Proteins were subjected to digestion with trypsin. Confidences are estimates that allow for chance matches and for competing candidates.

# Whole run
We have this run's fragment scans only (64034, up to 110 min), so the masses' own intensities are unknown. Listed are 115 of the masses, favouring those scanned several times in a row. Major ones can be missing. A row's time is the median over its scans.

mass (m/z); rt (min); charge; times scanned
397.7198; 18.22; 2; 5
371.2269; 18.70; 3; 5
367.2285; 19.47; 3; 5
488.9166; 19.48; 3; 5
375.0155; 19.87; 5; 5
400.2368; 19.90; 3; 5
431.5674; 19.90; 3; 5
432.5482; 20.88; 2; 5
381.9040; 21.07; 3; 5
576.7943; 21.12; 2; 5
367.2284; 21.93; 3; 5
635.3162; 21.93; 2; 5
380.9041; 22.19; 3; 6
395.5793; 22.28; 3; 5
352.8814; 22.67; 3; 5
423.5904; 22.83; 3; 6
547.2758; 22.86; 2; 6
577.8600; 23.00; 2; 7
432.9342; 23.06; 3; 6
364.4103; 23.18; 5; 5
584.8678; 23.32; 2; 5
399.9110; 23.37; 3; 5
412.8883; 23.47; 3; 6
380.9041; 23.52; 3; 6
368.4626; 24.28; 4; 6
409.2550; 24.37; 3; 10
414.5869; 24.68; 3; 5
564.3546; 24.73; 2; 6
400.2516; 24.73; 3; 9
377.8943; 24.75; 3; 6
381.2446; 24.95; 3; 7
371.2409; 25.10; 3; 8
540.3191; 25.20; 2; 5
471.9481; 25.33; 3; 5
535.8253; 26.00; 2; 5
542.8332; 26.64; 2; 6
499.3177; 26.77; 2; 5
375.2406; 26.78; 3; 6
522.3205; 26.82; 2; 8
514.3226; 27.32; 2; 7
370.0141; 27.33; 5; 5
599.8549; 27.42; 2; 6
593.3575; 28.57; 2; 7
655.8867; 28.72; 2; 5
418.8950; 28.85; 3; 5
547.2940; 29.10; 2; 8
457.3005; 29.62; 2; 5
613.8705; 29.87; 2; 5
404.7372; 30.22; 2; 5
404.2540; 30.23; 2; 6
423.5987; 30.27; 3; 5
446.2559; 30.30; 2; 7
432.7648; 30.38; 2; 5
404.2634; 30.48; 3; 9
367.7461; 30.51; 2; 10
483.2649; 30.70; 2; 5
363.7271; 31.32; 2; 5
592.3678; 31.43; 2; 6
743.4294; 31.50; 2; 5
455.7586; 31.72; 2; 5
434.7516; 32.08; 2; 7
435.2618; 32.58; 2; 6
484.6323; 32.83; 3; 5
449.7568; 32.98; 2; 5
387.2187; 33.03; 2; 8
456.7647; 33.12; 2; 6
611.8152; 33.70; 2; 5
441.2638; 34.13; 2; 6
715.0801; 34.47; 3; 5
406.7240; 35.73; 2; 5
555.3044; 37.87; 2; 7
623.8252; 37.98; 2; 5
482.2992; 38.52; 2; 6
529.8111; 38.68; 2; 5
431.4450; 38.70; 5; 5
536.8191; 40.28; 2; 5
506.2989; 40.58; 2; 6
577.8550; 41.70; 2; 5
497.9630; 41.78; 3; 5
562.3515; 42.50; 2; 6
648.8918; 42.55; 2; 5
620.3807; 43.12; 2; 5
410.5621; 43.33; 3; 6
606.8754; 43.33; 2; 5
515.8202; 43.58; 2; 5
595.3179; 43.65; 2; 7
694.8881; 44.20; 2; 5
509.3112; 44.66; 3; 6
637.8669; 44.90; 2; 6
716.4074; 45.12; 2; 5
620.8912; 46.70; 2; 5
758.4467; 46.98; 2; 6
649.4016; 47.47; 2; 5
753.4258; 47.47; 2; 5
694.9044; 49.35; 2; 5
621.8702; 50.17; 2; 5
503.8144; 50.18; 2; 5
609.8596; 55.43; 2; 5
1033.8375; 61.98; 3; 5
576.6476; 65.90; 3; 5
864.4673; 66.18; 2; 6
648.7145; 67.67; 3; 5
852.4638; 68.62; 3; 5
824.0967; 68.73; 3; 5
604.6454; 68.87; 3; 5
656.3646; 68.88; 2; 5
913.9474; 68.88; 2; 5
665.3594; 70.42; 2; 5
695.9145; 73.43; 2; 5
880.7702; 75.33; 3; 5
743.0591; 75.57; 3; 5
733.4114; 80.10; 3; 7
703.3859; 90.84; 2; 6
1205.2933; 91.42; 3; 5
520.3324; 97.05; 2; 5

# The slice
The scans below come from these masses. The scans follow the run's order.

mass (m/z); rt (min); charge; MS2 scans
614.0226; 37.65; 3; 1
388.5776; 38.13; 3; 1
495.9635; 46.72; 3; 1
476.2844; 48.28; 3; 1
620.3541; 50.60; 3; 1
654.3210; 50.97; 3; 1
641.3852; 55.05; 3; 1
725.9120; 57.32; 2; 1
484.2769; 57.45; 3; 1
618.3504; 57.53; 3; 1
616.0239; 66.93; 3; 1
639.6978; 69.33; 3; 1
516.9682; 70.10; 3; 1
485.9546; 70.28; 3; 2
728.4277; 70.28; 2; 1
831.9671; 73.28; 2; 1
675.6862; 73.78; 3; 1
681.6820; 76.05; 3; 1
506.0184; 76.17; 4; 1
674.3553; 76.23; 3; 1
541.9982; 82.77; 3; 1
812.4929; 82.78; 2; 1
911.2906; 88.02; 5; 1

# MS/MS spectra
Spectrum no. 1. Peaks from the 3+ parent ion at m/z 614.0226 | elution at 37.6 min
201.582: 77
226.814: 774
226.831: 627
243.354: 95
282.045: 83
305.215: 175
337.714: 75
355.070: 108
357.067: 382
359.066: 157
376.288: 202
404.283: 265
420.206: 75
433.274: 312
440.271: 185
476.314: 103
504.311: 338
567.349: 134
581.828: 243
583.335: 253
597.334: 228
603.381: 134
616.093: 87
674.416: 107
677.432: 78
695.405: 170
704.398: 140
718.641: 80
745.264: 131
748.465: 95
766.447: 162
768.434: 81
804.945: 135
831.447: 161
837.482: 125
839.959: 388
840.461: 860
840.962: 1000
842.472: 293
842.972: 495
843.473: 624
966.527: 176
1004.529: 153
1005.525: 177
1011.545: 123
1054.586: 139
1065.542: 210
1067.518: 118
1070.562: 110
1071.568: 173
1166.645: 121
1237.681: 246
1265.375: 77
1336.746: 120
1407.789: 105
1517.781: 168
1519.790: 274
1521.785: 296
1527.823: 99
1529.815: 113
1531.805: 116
What each peak is: 305.215 -> cleaved tag, 433.274 -> b1, 440.271 -> y5²⁺, 476.314 -> a2, 504.311 -> b2, 603.381 -> b3, 674.416 -> b4, 704.398 -> y11²⁺, 748.465 -> y4-NH3, 1166.645 -> y8, 1237.681 -> y9, 1336.746 -> y10, 1407.789 -> y11
Matches: {"[+304.2071]-QAVASAENSAK[+304.2071]R": "high, 90%"}

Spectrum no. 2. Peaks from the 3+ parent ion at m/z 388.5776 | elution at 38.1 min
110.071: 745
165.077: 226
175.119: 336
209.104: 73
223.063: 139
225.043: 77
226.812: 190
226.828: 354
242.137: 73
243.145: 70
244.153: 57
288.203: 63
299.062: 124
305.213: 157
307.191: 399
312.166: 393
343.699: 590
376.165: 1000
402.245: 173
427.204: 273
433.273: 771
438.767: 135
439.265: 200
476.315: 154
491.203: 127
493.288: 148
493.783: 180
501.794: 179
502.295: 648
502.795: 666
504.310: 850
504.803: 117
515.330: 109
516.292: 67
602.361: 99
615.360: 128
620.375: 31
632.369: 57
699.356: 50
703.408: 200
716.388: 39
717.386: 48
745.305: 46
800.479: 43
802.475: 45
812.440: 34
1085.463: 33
What each peak is: 175.119 -> y1, 288.203 -> y2, 305.213 -> cleaved tag, 343.699 -> y6-NH3²⁺, 402.245 -> y3, 438.767 -> b5²⁺, 515.330 -> y4, 602.361 -> y5, 632.369 -> b3-NH3, 703.408 -> y6
Matches: {"[+304.2071]-RTSLNLR": "very high, 99%"}

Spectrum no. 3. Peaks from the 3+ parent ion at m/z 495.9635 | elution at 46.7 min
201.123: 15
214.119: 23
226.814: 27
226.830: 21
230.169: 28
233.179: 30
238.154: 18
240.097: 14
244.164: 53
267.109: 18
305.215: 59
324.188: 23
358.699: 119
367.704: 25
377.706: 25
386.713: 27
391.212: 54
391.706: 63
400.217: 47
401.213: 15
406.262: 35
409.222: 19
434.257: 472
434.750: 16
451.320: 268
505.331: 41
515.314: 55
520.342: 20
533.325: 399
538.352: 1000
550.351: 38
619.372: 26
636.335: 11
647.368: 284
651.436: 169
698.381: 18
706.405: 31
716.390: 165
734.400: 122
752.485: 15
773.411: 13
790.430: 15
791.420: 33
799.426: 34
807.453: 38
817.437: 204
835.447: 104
What each peak is: 201.123 -> int IS, 214.119 -> int VN, 305.215 -> cleaved tag, 406.262 -> a1, 434.257 -> b1, 451.320 -> y1, 505.331 -> a2, 515.314 -> b2-H2O, 520.342 -> y2-H2O, 533.325 -> b2, 538.352 -> y2, 619.372 -> a3, 647.368 -> b3, 651.436 -> y3, 706.405 -> a4, 716.390 -> b4-H2O, 734.400 -> b4, 752.485 -> y4, 807.453 -> a5, 817.437 -> b5-H2O, 835.447 -> b5
Matches: {"[+304.2071]-EVNSTISK[+304.2071]": "very high, 99%"}

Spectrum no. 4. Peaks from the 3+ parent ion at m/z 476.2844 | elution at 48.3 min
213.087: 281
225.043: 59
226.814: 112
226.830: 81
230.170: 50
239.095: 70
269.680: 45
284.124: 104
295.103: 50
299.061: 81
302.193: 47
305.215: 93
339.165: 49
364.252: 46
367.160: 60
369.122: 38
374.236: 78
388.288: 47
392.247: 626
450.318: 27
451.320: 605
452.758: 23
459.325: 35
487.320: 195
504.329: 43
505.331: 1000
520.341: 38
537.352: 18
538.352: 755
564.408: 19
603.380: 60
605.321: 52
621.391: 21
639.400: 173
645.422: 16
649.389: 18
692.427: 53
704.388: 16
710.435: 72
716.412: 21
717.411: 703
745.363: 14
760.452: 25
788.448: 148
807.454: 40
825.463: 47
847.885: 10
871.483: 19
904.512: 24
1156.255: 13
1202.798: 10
What each peak is: 213.087 -> int PD, 269.680 -> y2²⁺, 284.124 -> int PDA, 305.215 -> cleaved tag, 364.252 -> a1, 392.247 -> b1, 451.320 -> y1, 452.758 -> y6-H2O²⁺, 487.320 -> b2-H2O, 505.331 -> b2, 520.341 -> y2-H2O, 538.352 -> y2, 621.391 -> y3-H2O, 639.400 -> y3, 692.427 -> y4-H2O, 710.435 -> y4, 717.411 -> b4, 760.452 -> a5, 788.448 -> b5, 807.454 -> y5-H2O, 825.463 -> y5, 871.483 -> b6-H2O, 904.512 -> y6-H2O
Matches: {"[+304.2071]-SIPDATSK[+304.2071]": "very high, 99%"}

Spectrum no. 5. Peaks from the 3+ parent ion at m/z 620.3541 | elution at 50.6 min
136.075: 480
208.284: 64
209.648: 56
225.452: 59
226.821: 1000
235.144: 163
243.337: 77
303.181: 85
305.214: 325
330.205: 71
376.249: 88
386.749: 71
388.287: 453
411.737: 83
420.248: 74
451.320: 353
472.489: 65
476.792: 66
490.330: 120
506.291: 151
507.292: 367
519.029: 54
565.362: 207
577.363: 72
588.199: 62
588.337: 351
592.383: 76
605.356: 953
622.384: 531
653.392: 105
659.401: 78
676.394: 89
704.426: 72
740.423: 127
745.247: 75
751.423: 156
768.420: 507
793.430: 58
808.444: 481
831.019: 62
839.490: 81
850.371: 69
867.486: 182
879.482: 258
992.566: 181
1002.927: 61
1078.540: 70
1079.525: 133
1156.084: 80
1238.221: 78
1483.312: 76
What each peak is: 136.075 -> imm Y, 303.181 -> b3²⁺, 305.214 -> cleaved tag, 451.320 -> y1, 490.330 -> int GK[+304.2071], 565.362 -> y2, 577.363 -> a3, 605.356 -> b3, 622.384 -> y3, 653.392 -> int GK[+304.2071]Y, 740.423 -> a4, 751.423 -> y4, 768.420 -> b4, 808.444 -> y5, 839.490 -> a5, 867.486 -> b5, 879.482 -> y6, 992.566 -> y7
Matches: {"DGK[+304.2071]YVLAGEGNK[+304.2071]": "very high, 99%"}

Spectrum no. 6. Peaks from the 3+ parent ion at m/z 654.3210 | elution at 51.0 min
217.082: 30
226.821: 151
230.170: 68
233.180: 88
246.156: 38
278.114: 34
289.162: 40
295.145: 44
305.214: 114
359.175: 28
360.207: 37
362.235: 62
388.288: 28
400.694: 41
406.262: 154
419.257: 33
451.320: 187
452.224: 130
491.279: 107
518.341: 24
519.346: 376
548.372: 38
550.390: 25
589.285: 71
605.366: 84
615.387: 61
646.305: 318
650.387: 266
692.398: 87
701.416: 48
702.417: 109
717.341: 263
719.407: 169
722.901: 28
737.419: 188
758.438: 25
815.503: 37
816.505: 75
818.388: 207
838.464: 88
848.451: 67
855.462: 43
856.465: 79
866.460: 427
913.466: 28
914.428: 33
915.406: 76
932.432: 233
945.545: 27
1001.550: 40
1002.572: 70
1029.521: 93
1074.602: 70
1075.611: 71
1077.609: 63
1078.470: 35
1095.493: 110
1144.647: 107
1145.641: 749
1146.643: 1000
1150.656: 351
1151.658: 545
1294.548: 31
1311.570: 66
What each peak is: 217.082 -> int SE, 278.114 -> int YN, 289.162 -> y2, 295.145 -> y4²⁺, 305.214 -> cleaved tag, 359.175 -> y6²⁺, 400.694 -> y7-H2O²⁺, 406.262 -> b1, 452.224 -> y3, 519.346 -> b2, 589.285 -> y4, 646.305 -> y5, 650.387 -> b3, 717.341 -> y6, 719.407 -> b4-H2O, 737.419 -> b4, 818.388 -> y7, 838.464 -> a5, 848.451 -> b5-H2O, 866.460 -> b5, 914.428 -> y8-H2O, 915.406 -> y8-NH3, 932.432 -> y8, 1029.521 -> b6, 1078.470 -> y9-NH3, 1095.493 -> y9, 1294.548 -> y11-NH3, 1311.570 -> y11
Matches: {"[+304.2071]-TLMSEYNTAGHYNR": "very high, 99%"}

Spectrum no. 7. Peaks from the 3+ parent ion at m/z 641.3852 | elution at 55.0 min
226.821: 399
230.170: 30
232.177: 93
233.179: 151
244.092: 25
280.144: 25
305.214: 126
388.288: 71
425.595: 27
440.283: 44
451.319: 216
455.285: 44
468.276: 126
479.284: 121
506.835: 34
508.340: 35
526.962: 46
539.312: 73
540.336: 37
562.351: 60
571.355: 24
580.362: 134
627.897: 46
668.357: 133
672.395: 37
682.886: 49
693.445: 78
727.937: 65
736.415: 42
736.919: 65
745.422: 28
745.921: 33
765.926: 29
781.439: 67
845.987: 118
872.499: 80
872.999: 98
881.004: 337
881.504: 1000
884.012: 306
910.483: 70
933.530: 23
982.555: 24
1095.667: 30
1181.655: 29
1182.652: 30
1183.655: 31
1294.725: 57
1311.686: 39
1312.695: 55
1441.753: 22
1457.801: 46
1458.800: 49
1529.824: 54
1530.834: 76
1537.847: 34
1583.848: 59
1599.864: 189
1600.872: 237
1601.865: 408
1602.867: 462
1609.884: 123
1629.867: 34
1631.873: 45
What each peak is: 305.214 -> cleaved tag, 440.283 -> a1, 451.319 -> y1, 468.276 -> b1, 506.835 -> y3²⁺, 539.312 -> b2, 562.351 -> y2-H2O, 571.355 -> y4²⁺, 580.362 -> y2, 627.897 -> y5²⁺, 668.357 -> b3, 727.937 -> y7²⁺, 736.415 -> b7²⁺, 736.919 -> b7²⁺+i, 781.439 -> b4, 910.483 -> b5
Matches: {"[+304.2071]-YAELEK[+304.2071]EK[+304.2071]": "very high, 99%"}

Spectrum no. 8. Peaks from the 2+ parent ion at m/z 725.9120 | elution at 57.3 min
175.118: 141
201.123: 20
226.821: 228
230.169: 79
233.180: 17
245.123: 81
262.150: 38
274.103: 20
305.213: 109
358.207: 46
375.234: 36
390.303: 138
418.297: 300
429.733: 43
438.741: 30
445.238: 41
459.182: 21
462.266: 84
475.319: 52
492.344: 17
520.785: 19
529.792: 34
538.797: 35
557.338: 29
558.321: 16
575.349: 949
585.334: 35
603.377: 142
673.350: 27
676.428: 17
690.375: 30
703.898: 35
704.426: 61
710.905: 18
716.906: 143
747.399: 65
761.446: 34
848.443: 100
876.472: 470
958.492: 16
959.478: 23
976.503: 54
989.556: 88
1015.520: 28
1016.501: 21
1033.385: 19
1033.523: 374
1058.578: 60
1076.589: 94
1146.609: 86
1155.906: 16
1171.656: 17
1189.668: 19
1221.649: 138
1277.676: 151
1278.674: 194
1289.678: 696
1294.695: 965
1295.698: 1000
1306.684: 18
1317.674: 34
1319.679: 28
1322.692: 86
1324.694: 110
What each peak is: 175.118 -> y1, 201.123 -> int IS, 245.123 -> y2-NH3, 262.150 -> y2, 274.103 -> int TGD, 305.213 -> cleaved tag, 358.207 -> y3-NH3, 375.234 -> y3, 390.303 -> a1, 418.297 -> b1, 445.238 -> y4-NH3, 462.266 -> y4, 475.319 -> b2, 557.338 -> y5-H2O, 558.321 -> y5-NH3, 575.349 -> y5, 603.377 -> b3, 673.350 -> y6-NH3, 676.428 -> a4, 690.375 -> y6, 704.426 -> b4, 716.906 -> prec-H2O²⁺, 747.399 -> y7, 761.446 -> b5, 848.443 -> y8, 876.472 -> b6, 958.492 -> y9-H2O, 959.478 -> y9-NH3, 976.503 -> y9, 989.556 -> b7, 1015.520 -> y10-H2O, 1016.501 -> y10-NH3, 1033.523 -> y10, 1058.578 -> b8-H2O, 1076.589 -> b8, 1171.656 -> b9-H2O, 1189.668 -> b9
Matches: {"[+304.2071]-LGQTGDISLSR": "very high, 99%"}

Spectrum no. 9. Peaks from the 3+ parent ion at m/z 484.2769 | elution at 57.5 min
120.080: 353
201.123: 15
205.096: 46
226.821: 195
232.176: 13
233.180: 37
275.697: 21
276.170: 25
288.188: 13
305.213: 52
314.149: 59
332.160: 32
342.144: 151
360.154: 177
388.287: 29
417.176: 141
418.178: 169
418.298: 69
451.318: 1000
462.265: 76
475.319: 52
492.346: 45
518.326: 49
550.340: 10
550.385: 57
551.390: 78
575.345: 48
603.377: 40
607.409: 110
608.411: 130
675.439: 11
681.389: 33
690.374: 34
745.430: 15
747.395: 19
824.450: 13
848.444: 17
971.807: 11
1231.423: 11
Same neutral mass as scan 8, in a different charge state and at about the same time. Shared peaks include scan 8's b1, b2, b3, y4, y5, y6, y7 and y8.
What each peak is: 305.213 -> cleaved tag, 418.298 -> b1, 462.265 -> y4, 475.319 -> b2, 575.345 -> y5, 603.377 -> b3, 690.374 -> y6, 747.395 -> y7, 848.444 -> y8
Matches: {"[+304.2071]-LGQTGDISLSR": "high, 90%"}

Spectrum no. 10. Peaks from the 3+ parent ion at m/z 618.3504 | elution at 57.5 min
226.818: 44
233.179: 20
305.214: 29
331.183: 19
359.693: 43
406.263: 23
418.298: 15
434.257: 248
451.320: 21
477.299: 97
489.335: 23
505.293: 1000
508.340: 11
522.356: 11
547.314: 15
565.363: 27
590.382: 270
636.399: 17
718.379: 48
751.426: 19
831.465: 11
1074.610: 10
What each peak is: 305.214 -> cleaved tag, 451.320 -> y1, 508.340 -> y2, 547.314 -> b3, 565.363 -> y3, 636.399 -> y4, 718.379 -> b5, 751.426 -> y5, 831.465 -> b6
Matches: {"[+304.2071]-GANNGLASLDAGGK[+304.2071]": "high, 90%"}

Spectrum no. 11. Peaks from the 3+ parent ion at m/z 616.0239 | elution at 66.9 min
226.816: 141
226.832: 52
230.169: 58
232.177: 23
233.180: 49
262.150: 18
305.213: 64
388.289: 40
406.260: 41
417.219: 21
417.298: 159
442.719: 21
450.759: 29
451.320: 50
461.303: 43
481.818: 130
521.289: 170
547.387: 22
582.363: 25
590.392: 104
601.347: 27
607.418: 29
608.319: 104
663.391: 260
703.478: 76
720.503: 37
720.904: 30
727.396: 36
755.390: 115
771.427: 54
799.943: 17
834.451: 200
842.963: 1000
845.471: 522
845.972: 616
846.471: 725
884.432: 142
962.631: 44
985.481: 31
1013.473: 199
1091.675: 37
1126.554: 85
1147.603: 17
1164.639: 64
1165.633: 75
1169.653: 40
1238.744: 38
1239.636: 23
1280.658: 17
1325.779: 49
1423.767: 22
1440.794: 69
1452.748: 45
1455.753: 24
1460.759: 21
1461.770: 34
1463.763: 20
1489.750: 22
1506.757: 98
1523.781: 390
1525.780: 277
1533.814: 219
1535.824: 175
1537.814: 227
What each peak is: 305.213 -> cleaved tag, 406.260 -> b1, 417.298 -> y4²⁺, 481.818 -> y5²⁺, 521.289 -> b2, 590.392 -> y2-NH3, 607.418 -> y2, 608.319 -> b3, 663.391 -> y8²⁺, 703.478 -> y3-NH3, 720.503 -> y3, 720.904 -> y9²⁺, 727.396 -> a4, 755.390 -> b4, 884.432 -> b5, 962.631 -> y5, 985.481 -> a6, 1013.473 -> b6, 1091.675 -> y6, 1126.554 -> b7, 1238.744 -> y7, 1239.636 -> b8, 1325.779 -> y8, 1423.767 -> y9-NH3, 1440.794 -> y9
Matches: {"[+304.2071]-TDSFEEIIK[+304.2071]R": "very high, 99%"}

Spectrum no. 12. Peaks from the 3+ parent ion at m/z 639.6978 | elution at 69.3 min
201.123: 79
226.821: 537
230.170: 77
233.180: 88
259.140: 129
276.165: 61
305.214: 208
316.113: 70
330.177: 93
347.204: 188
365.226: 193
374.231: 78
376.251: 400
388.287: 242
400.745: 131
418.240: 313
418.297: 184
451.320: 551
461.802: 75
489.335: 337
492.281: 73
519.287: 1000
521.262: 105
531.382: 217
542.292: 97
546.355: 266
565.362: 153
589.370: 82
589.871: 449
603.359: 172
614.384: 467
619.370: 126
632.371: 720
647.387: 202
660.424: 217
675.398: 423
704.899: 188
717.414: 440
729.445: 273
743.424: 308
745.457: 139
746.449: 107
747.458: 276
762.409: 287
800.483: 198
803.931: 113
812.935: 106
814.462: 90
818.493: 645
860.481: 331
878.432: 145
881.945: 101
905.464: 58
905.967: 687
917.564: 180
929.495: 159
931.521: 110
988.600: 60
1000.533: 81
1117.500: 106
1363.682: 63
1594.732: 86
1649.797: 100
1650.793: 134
What each peak is: none made
Matches: none found

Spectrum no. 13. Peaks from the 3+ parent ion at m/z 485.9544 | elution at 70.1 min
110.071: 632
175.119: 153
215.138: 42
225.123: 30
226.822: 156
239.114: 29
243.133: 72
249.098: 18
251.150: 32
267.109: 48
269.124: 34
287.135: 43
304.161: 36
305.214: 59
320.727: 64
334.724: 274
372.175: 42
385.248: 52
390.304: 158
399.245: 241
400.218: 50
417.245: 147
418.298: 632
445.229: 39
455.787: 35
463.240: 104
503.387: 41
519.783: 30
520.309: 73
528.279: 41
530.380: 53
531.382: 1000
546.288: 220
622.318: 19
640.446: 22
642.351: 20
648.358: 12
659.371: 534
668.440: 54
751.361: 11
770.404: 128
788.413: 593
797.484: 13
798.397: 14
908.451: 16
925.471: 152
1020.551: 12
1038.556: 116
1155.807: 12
What each peak is: 110.071 -> imm H, 175.119 -> y1, 215.138 -> int EL-CO, 225.123 -> int EL-H2O, 239.114 -> int HE-CO, 243.133 -> int EL, 249.098 -> int HE-H2O, 251.150 -> int LH, 267.109 -> int HE, 287.135 -> y2-NH3, 304.161 -> y2, 305.214 -> cleaved tag, 334.724 -> b3²⁺, 372.175 -> int ELE, 390.304 -> a1, 399.245 -> b4²⁺, 400.218 -> y3-NH3, 417.245 -> y3, 418.298 -> b1, 455.787 -> b5²⁺, 463.240 -> y7²⁺, 503.387 -> a2, 519.783 -> y8²⁺, 520.309 -> b6²⁺, 528.279 -> y4-H2O, 531.382 -> b2, 546.288 -> y4, 640.446 -> a3, 642.351 -> y5-NH3, 659.371 -> y5, 668.440 -> b3, 770.404 -> y6-H2O, 788.413 -> y6, 797.484 -> b4, 908.451 -> y7-NH3, 925.471 -> y7, 1020.551 -> y8-H2O, 1038.556 -> y8
Matches: {"[+304.2071]-ILHELELER": "very high, 99%"}

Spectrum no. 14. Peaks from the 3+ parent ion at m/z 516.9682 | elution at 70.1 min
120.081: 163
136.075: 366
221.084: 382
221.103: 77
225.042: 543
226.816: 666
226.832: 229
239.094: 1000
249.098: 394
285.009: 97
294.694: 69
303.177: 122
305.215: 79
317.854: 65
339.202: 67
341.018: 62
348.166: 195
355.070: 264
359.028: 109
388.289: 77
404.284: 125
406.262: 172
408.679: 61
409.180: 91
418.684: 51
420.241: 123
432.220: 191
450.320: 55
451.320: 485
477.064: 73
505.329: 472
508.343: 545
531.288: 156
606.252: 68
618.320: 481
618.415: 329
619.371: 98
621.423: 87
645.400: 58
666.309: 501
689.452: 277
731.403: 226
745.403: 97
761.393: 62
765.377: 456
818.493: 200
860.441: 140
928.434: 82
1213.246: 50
What each peak is: 303.177 -> y2, 305.215 -> cleaved tag, 406.262 -> b1, 432.220 -> y3, 505.329 -> b2, 531.288 -> y4, 618.320 -> y5, 618.415 -> b3, 689.452 -> b4, 731.403 -> y6, 818.493 -> b5, 860.441 -> y7
Matches: {"[+304.2071]-TVLAELSVEQR": "very high, 99%"}

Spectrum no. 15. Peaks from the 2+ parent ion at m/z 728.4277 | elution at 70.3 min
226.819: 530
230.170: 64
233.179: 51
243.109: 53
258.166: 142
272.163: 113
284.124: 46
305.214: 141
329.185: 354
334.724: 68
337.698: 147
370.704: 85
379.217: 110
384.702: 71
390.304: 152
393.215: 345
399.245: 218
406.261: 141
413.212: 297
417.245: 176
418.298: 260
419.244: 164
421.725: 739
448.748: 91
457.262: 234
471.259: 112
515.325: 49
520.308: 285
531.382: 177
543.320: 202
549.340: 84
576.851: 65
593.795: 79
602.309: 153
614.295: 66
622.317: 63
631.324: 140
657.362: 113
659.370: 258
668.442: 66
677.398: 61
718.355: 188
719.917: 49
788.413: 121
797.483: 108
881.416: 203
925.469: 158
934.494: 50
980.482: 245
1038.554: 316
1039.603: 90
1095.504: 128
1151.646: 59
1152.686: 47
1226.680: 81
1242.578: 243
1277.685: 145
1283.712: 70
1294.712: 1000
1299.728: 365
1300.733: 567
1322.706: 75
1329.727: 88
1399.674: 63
Same neutral mass as scan 13, in a different charge state and at about the same time. The peaks in common include that scan's b4, b4²⁺, b6²⁺, y3, y5, y6, y7 and y8.
What each peak is: 305.214 -> cleaved tag, 390.304 -> a1, 399.245 -> b4²⁺, 417.245 -> y3, 418.298 -> b1, 520.308 -> b6²⁺, 531.382 -> b2, 576.851 -> b7²⁺, 659.370 -> y5, 668.442 -> b3, 719.917 -> prec-NH3²⁺, 788.413 -> y6, 797.483 -> b4, 925.469 -> y7, 1038.554 -> y8, 1039.603 -> b6, 1152.686 -> b7
Matches: {"[+304.2071]-ILHELELER": "very high, 99%"}
Probable second peptide in the scan: [+304.2071]-THNQGVFDVYSPDMLR [z=3] - 419.244 -> y3, 543.320 -> b2, 631.324 -> y5, 657.362 -> b3, 718.355 -> y6, 881.416 -> y7, 980.482 -> y8, 1242.578 -> y10

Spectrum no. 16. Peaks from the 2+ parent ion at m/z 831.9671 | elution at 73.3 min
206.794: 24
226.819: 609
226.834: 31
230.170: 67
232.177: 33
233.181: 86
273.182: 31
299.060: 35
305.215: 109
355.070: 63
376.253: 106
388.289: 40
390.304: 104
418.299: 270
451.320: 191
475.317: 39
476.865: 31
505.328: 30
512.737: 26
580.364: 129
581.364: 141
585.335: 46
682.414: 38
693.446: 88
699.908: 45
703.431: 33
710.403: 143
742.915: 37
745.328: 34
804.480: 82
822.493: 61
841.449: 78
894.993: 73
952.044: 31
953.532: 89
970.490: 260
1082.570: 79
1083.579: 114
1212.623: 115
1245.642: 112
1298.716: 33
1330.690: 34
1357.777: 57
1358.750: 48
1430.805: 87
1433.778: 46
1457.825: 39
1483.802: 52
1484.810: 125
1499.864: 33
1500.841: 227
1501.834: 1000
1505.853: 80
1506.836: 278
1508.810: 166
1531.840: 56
What each peak is: 305.215 -> cleaved tag, 390.304 -> a1, 418.299 -> b1, 451.320 -> y1, 580.364 -> y2, 581.364 -> b2, 682.414 -> a3, 693.446 -> y3, 710.403 -> b3, 804.480 -> y4-H2O, 822.493 -> y4, 841.449 -> b4, 953.532 -> y5, 970.490 -> b5, 1082.570 -> y6, 1083.579 -> b6, 1212.623 -> b7, 1245.642 -> y7
Matches: {"[+304.2071]-LYEMEIEK[+304.2071]": "very high, 99%"}

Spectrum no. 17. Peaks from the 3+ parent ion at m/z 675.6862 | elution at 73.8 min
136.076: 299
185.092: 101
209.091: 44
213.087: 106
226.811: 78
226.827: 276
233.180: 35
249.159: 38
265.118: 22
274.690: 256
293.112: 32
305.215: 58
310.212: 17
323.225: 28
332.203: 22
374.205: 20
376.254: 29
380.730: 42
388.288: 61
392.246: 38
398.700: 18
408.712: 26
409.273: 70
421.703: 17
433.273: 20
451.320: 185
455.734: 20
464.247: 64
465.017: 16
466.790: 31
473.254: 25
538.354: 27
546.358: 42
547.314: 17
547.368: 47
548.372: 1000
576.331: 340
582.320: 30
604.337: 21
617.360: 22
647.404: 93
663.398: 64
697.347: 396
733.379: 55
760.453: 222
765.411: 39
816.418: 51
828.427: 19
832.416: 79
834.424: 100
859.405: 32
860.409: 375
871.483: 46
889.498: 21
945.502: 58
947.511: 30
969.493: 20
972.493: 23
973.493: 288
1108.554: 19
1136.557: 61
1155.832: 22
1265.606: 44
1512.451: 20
What each peak is: 136.076 -> imm Y, 185.092 -> int PD-CO, 213.087 -> int PD, 265.118 -> int YE-CO, 274.690 -> y2²⁺, 293.112 -> int YE, 305.215 -> cleaved tag, 332.203 -> y3²⁺, 380.730 -> y4²⁺, 392.246 -> b1, 451.320 -> y1, 548.372 -> y2, 582.320 -> b2, 663.398 -> y3, 697.347 -> b3, 760.453 -> y4, 832.416 -> a4, 860.409 -> b4, 871.483 -> y5-H2O, 889.498 -> y5, 945.502 -> a5, 973.493 -> b5, 1136.557 -> b6, 1265.606 -> b7
Matches: {"[+304.2071]-SW[+3.9949]DYLYEPDPK[+304.2071]": "high, 90%"}

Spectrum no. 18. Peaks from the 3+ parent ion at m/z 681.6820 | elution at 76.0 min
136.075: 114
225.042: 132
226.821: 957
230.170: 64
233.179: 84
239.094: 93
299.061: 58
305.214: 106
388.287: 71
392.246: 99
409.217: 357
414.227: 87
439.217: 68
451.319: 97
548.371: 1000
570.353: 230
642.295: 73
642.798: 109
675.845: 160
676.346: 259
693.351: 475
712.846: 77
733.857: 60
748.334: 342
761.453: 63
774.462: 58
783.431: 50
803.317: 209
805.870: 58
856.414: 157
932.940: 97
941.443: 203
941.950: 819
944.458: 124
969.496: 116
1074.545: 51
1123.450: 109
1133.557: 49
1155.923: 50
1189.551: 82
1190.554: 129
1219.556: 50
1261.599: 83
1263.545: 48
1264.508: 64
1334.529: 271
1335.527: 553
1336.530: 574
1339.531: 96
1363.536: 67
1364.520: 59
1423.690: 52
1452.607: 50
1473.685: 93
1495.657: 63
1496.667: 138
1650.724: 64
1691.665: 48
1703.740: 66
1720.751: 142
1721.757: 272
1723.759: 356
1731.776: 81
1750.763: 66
Relative to scan 17, the neutral mass is about 17.99 Da heavier. Shared peaks include scan 17's b1, y1 and y2.
What each peak is: 136.075 -> imm Y, 305.214 -> cleaved tag, 392.246 -> b1, 451.319 -> y1, 548.371 -> y2, 675.845 -> y8²⁺, 676.346 -> y8²⁺+i, 693.351 -> b3, 856.414 -> b4, 969.496 -> b5, 1074.545 -> y6, 1495.657 -> b9
Matches: {"[+304.2071]-SWDYLYEPDPK[+304.2071] + a sodium ion in place of a proton (+21.982 Da) (site open)": "high, 90%"}

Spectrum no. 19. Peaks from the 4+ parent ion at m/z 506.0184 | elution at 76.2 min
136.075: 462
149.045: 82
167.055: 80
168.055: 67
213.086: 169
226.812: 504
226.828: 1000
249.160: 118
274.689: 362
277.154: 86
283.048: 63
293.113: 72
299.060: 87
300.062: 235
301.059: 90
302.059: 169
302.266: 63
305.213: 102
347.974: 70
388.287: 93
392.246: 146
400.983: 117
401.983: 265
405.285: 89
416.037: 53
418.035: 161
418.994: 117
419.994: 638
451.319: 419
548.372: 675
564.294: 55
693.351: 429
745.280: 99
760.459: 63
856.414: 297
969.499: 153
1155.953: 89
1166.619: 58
Against scan 17, this peptide measures about 3.99 Da lighter. Shared peaks include scan 17's b1, y1, y2 and y2²⁺. Shifted by that mass: scan 17's b3 to 693.351, b4 to 856.414, b5 to 969.499.
What each peak is: 136.075 -> imm Y, 274.689 -> y2²⁺, 305.213 -> cleaved tag, 392.246 -> b1, 451.319 -> y1, 548.372 -> y2, 693.351 -> b3, 856.414 -> b4, 969.499 -> b5
Matches: {"[+304.2071]-SWDYLYEPDPK[+304.2071]": "very high, 99%"}

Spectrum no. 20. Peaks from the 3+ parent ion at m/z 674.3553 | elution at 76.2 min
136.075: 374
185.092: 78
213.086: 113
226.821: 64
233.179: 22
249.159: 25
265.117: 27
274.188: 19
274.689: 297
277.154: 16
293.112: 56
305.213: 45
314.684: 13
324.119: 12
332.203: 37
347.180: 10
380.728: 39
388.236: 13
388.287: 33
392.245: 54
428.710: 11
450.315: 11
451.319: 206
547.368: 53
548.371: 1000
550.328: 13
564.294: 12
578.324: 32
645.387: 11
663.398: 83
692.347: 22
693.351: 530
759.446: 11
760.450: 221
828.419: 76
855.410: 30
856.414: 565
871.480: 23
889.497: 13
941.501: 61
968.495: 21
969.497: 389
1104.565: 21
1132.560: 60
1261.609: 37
Same neutral mass as scan 19, at another charge and at about the same time. The peaks in common include that scan's b1, b3, b4, b5, y1, y2 and y2²⁺.
What each peak is: 136.075 -> imm Y, 185.092 -> int PD-CO, 213.086 -> int PD, 249.159 -> int YL-CO, 265.117 -> int YE-CO, 274.689 -> y2²⁺, 277.154 -> int YL, 293.112 -> int YE, 305.213 -> cleaved tag, 332.203 -> y3²⁺, 380.728 -> y4²⁺, 392.245 -> b1, 451.319 -> y1, 548.371 -> y2, 550.328 -> a2, 578.324 -> b2, 645.387 -> y3-H2O, 663.398 -> y3, 693.351 -> b3, 760.450 -> y4, 828.419 -> a4, 856.414 -> b4, 871.480 -> y5-H2O, 889.497 -> y5, 941.501 -> a5, 969.497 -> b5, 1104.565 -> a6, 1132.560 -> b6, 1261.609 -> b7
Matches: {"[+304.2071]-SWDYLYEPDPK[+304.2071]": "very high, 99%"}

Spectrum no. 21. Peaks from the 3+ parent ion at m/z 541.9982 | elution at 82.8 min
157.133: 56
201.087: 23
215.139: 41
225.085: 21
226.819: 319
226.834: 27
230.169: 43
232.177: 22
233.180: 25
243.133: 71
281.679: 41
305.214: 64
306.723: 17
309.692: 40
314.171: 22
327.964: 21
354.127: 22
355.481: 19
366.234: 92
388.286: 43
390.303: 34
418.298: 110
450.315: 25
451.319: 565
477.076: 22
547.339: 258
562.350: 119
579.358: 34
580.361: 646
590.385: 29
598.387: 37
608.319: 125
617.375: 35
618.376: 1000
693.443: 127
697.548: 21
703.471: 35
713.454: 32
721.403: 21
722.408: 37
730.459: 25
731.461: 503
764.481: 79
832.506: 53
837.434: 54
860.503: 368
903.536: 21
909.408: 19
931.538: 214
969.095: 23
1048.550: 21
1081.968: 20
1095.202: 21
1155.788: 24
What each peak is: 201.087 -> int EA, 215.139 -> int LE-CO, 243.133 -> int LE, 281.679 -> y2-H2O²⁺, 305.214 -> cleaved tag, 314.171 -> int EAL, 390.303 -> a1, 418.298 -> b1, 451.319 -> y1, 547.339 -> b2, 562.350 -> y2-H2O, 580.361 -> y2, 590.385 -> a3, 618.376 -> b3, 693.443 -> y3, 713.454 -> b4-H2O, 731.461 -> b4, 764.481 -> y4, 832.506 -> a5, 860.503 -> b5, 931.538 -> b6
Matches: {"[+304.2071]-IEALEALEK[+304.2071]": "very high, 99%"}

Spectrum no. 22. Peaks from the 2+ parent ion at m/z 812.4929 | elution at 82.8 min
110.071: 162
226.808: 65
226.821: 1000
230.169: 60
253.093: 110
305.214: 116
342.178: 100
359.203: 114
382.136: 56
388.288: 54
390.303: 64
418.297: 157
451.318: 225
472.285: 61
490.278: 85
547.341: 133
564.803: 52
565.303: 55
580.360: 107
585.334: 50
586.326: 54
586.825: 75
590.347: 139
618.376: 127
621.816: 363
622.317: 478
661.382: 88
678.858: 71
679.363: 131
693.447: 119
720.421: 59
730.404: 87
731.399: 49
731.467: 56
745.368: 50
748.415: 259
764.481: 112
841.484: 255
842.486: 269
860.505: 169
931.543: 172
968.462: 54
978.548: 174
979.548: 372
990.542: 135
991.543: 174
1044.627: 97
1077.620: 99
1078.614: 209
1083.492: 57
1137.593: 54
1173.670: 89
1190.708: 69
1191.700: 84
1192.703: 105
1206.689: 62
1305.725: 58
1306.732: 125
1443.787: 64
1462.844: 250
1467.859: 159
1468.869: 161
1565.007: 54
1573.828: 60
Same neutral mass as scan 21, at another charge and at about the same time. The peaks in common include that scan's b3, b4, b5, b6, y1, y2, y3 and y4.
What each peak is: 305.214 -> cleaved tag, 390.303 -> a1, 418.297 -> b1, 451.318 -> y1, 547.341 -> b2, 580.360 -> y2, 618.376 -> b3, 693.447 -> y3, 731.467 -> b4, 764.481 -> y4, 842.486 -> b5-H2O, 860.505 -> b5, 931.543 -> b6, 1044.627 -> b7, 1173.670 -> b8, 1206.689 -> y8
Matches: {"[+304.2071]-IEALEALEK[+304.2071]": "very high, 99%"}
Probable second peptide in the scan: [+304.2071]-GLDASIEHDIVHGLQALPSR [z=3] - 359.203 -> y3, 472.285 -> y4, 590.347 -> b3, 661.382 -> b4, 748.415 -> b5, 841.484 -> y8, 978.548 -> y9, 990.542 -> b7, 1077.620 -> y10, 1305.725 -> y12

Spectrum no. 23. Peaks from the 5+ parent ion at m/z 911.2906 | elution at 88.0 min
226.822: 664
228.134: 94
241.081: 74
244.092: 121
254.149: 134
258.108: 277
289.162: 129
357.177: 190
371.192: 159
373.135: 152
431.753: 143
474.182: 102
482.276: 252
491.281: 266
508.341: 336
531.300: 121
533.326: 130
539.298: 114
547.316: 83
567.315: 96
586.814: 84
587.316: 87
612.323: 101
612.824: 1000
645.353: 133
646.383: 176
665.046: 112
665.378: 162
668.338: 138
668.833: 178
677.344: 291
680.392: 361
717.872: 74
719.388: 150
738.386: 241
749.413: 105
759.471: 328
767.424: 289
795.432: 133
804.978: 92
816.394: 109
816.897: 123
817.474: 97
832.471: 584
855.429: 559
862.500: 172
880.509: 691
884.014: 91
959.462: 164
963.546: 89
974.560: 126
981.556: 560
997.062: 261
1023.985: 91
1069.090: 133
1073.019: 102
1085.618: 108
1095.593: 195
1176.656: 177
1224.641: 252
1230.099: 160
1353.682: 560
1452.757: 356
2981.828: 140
What each peak is: 508.341 -> y2, 531.300 -> y7-H2O²⁺, 547.316 -> b2, 646.383 -> b3, 665.046 -> y13³⁺, 665.378 -> y13³⁺+i, 759.471 -> b4, 804.978 -> y9²⁺, 884.014 -> y11²⁺, 974.560 -> b6, 997.062 -> y13²⁺, 1069.090 -> y15²⁺, 1176.656 -> y8
Matches: {"[+304.2071]-NQVLSQSEVDALLAAVSDGDVGSPEASK[+304.2071]PETQNVGK[+304.2071]": "high, 90%"}

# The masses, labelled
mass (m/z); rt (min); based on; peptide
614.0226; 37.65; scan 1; [+304.2071]-QAVASAENSAK[+304.2071]R
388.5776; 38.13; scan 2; [+304.2071]-RTSLNLR
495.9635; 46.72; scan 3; [+304.2071]-EVNSTISK[+304.2071]
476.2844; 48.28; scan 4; [+304.2071]-SIPDATSK[+304.2071]
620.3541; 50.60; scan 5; DGK[+304.2071]YVLAGEGNK[+304.2071]
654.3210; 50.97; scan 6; [+304.2071]-TLMSEYNTAGHYNR
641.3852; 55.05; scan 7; [+304.2071]-YAELEK[+304.2071]EK[+304.2071]
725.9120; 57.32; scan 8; [+304.2071]-LGQTGDISLSR
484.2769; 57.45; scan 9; [+304.2071]-LGQTGDISLSR
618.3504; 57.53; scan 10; [+304.2071]-GANNGLASLDAGGK[+304.2071]
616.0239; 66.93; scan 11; [+304.2071]-TDSFEEIIK[+304.2071]R
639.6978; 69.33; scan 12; unknown
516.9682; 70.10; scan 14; [+304.2071]-TVLAELSVEQR
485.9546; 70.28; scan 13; [+304.2071]-ILHELELER
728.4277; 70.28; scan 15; [+304.2071]-ILHELELER
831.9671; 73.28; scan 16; [+304.2071]-LYEMEIEK[+304.2071]
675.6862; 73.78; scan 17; [+304.2071]-SW[+3.9949]DYLYEPDPK[+304.2071]
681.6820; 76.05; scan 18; [+304.2071]-SWDYLYEPDPK[+304.2071] with a sodium ion in place of a proton (+21.982 Da); the site is not settled
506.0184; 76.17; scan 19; [+304.2071]-SWDYLYEPDPK[+304.2071]
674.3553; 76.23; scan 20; [+304.2071]-SWDYLYEPDPK[+304.2071]
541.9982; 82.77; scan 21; [+304.2071]-IEALEALEK[+304.2071]
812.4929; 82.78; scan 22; [+304.2071]-IEALEALEK[+304.2071]
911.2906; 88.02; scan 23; [+304.2071]-NQVLSQSEVDALLAAVSDGDVGSPEASK[+304.2071]PETQNVGK[+304.2071]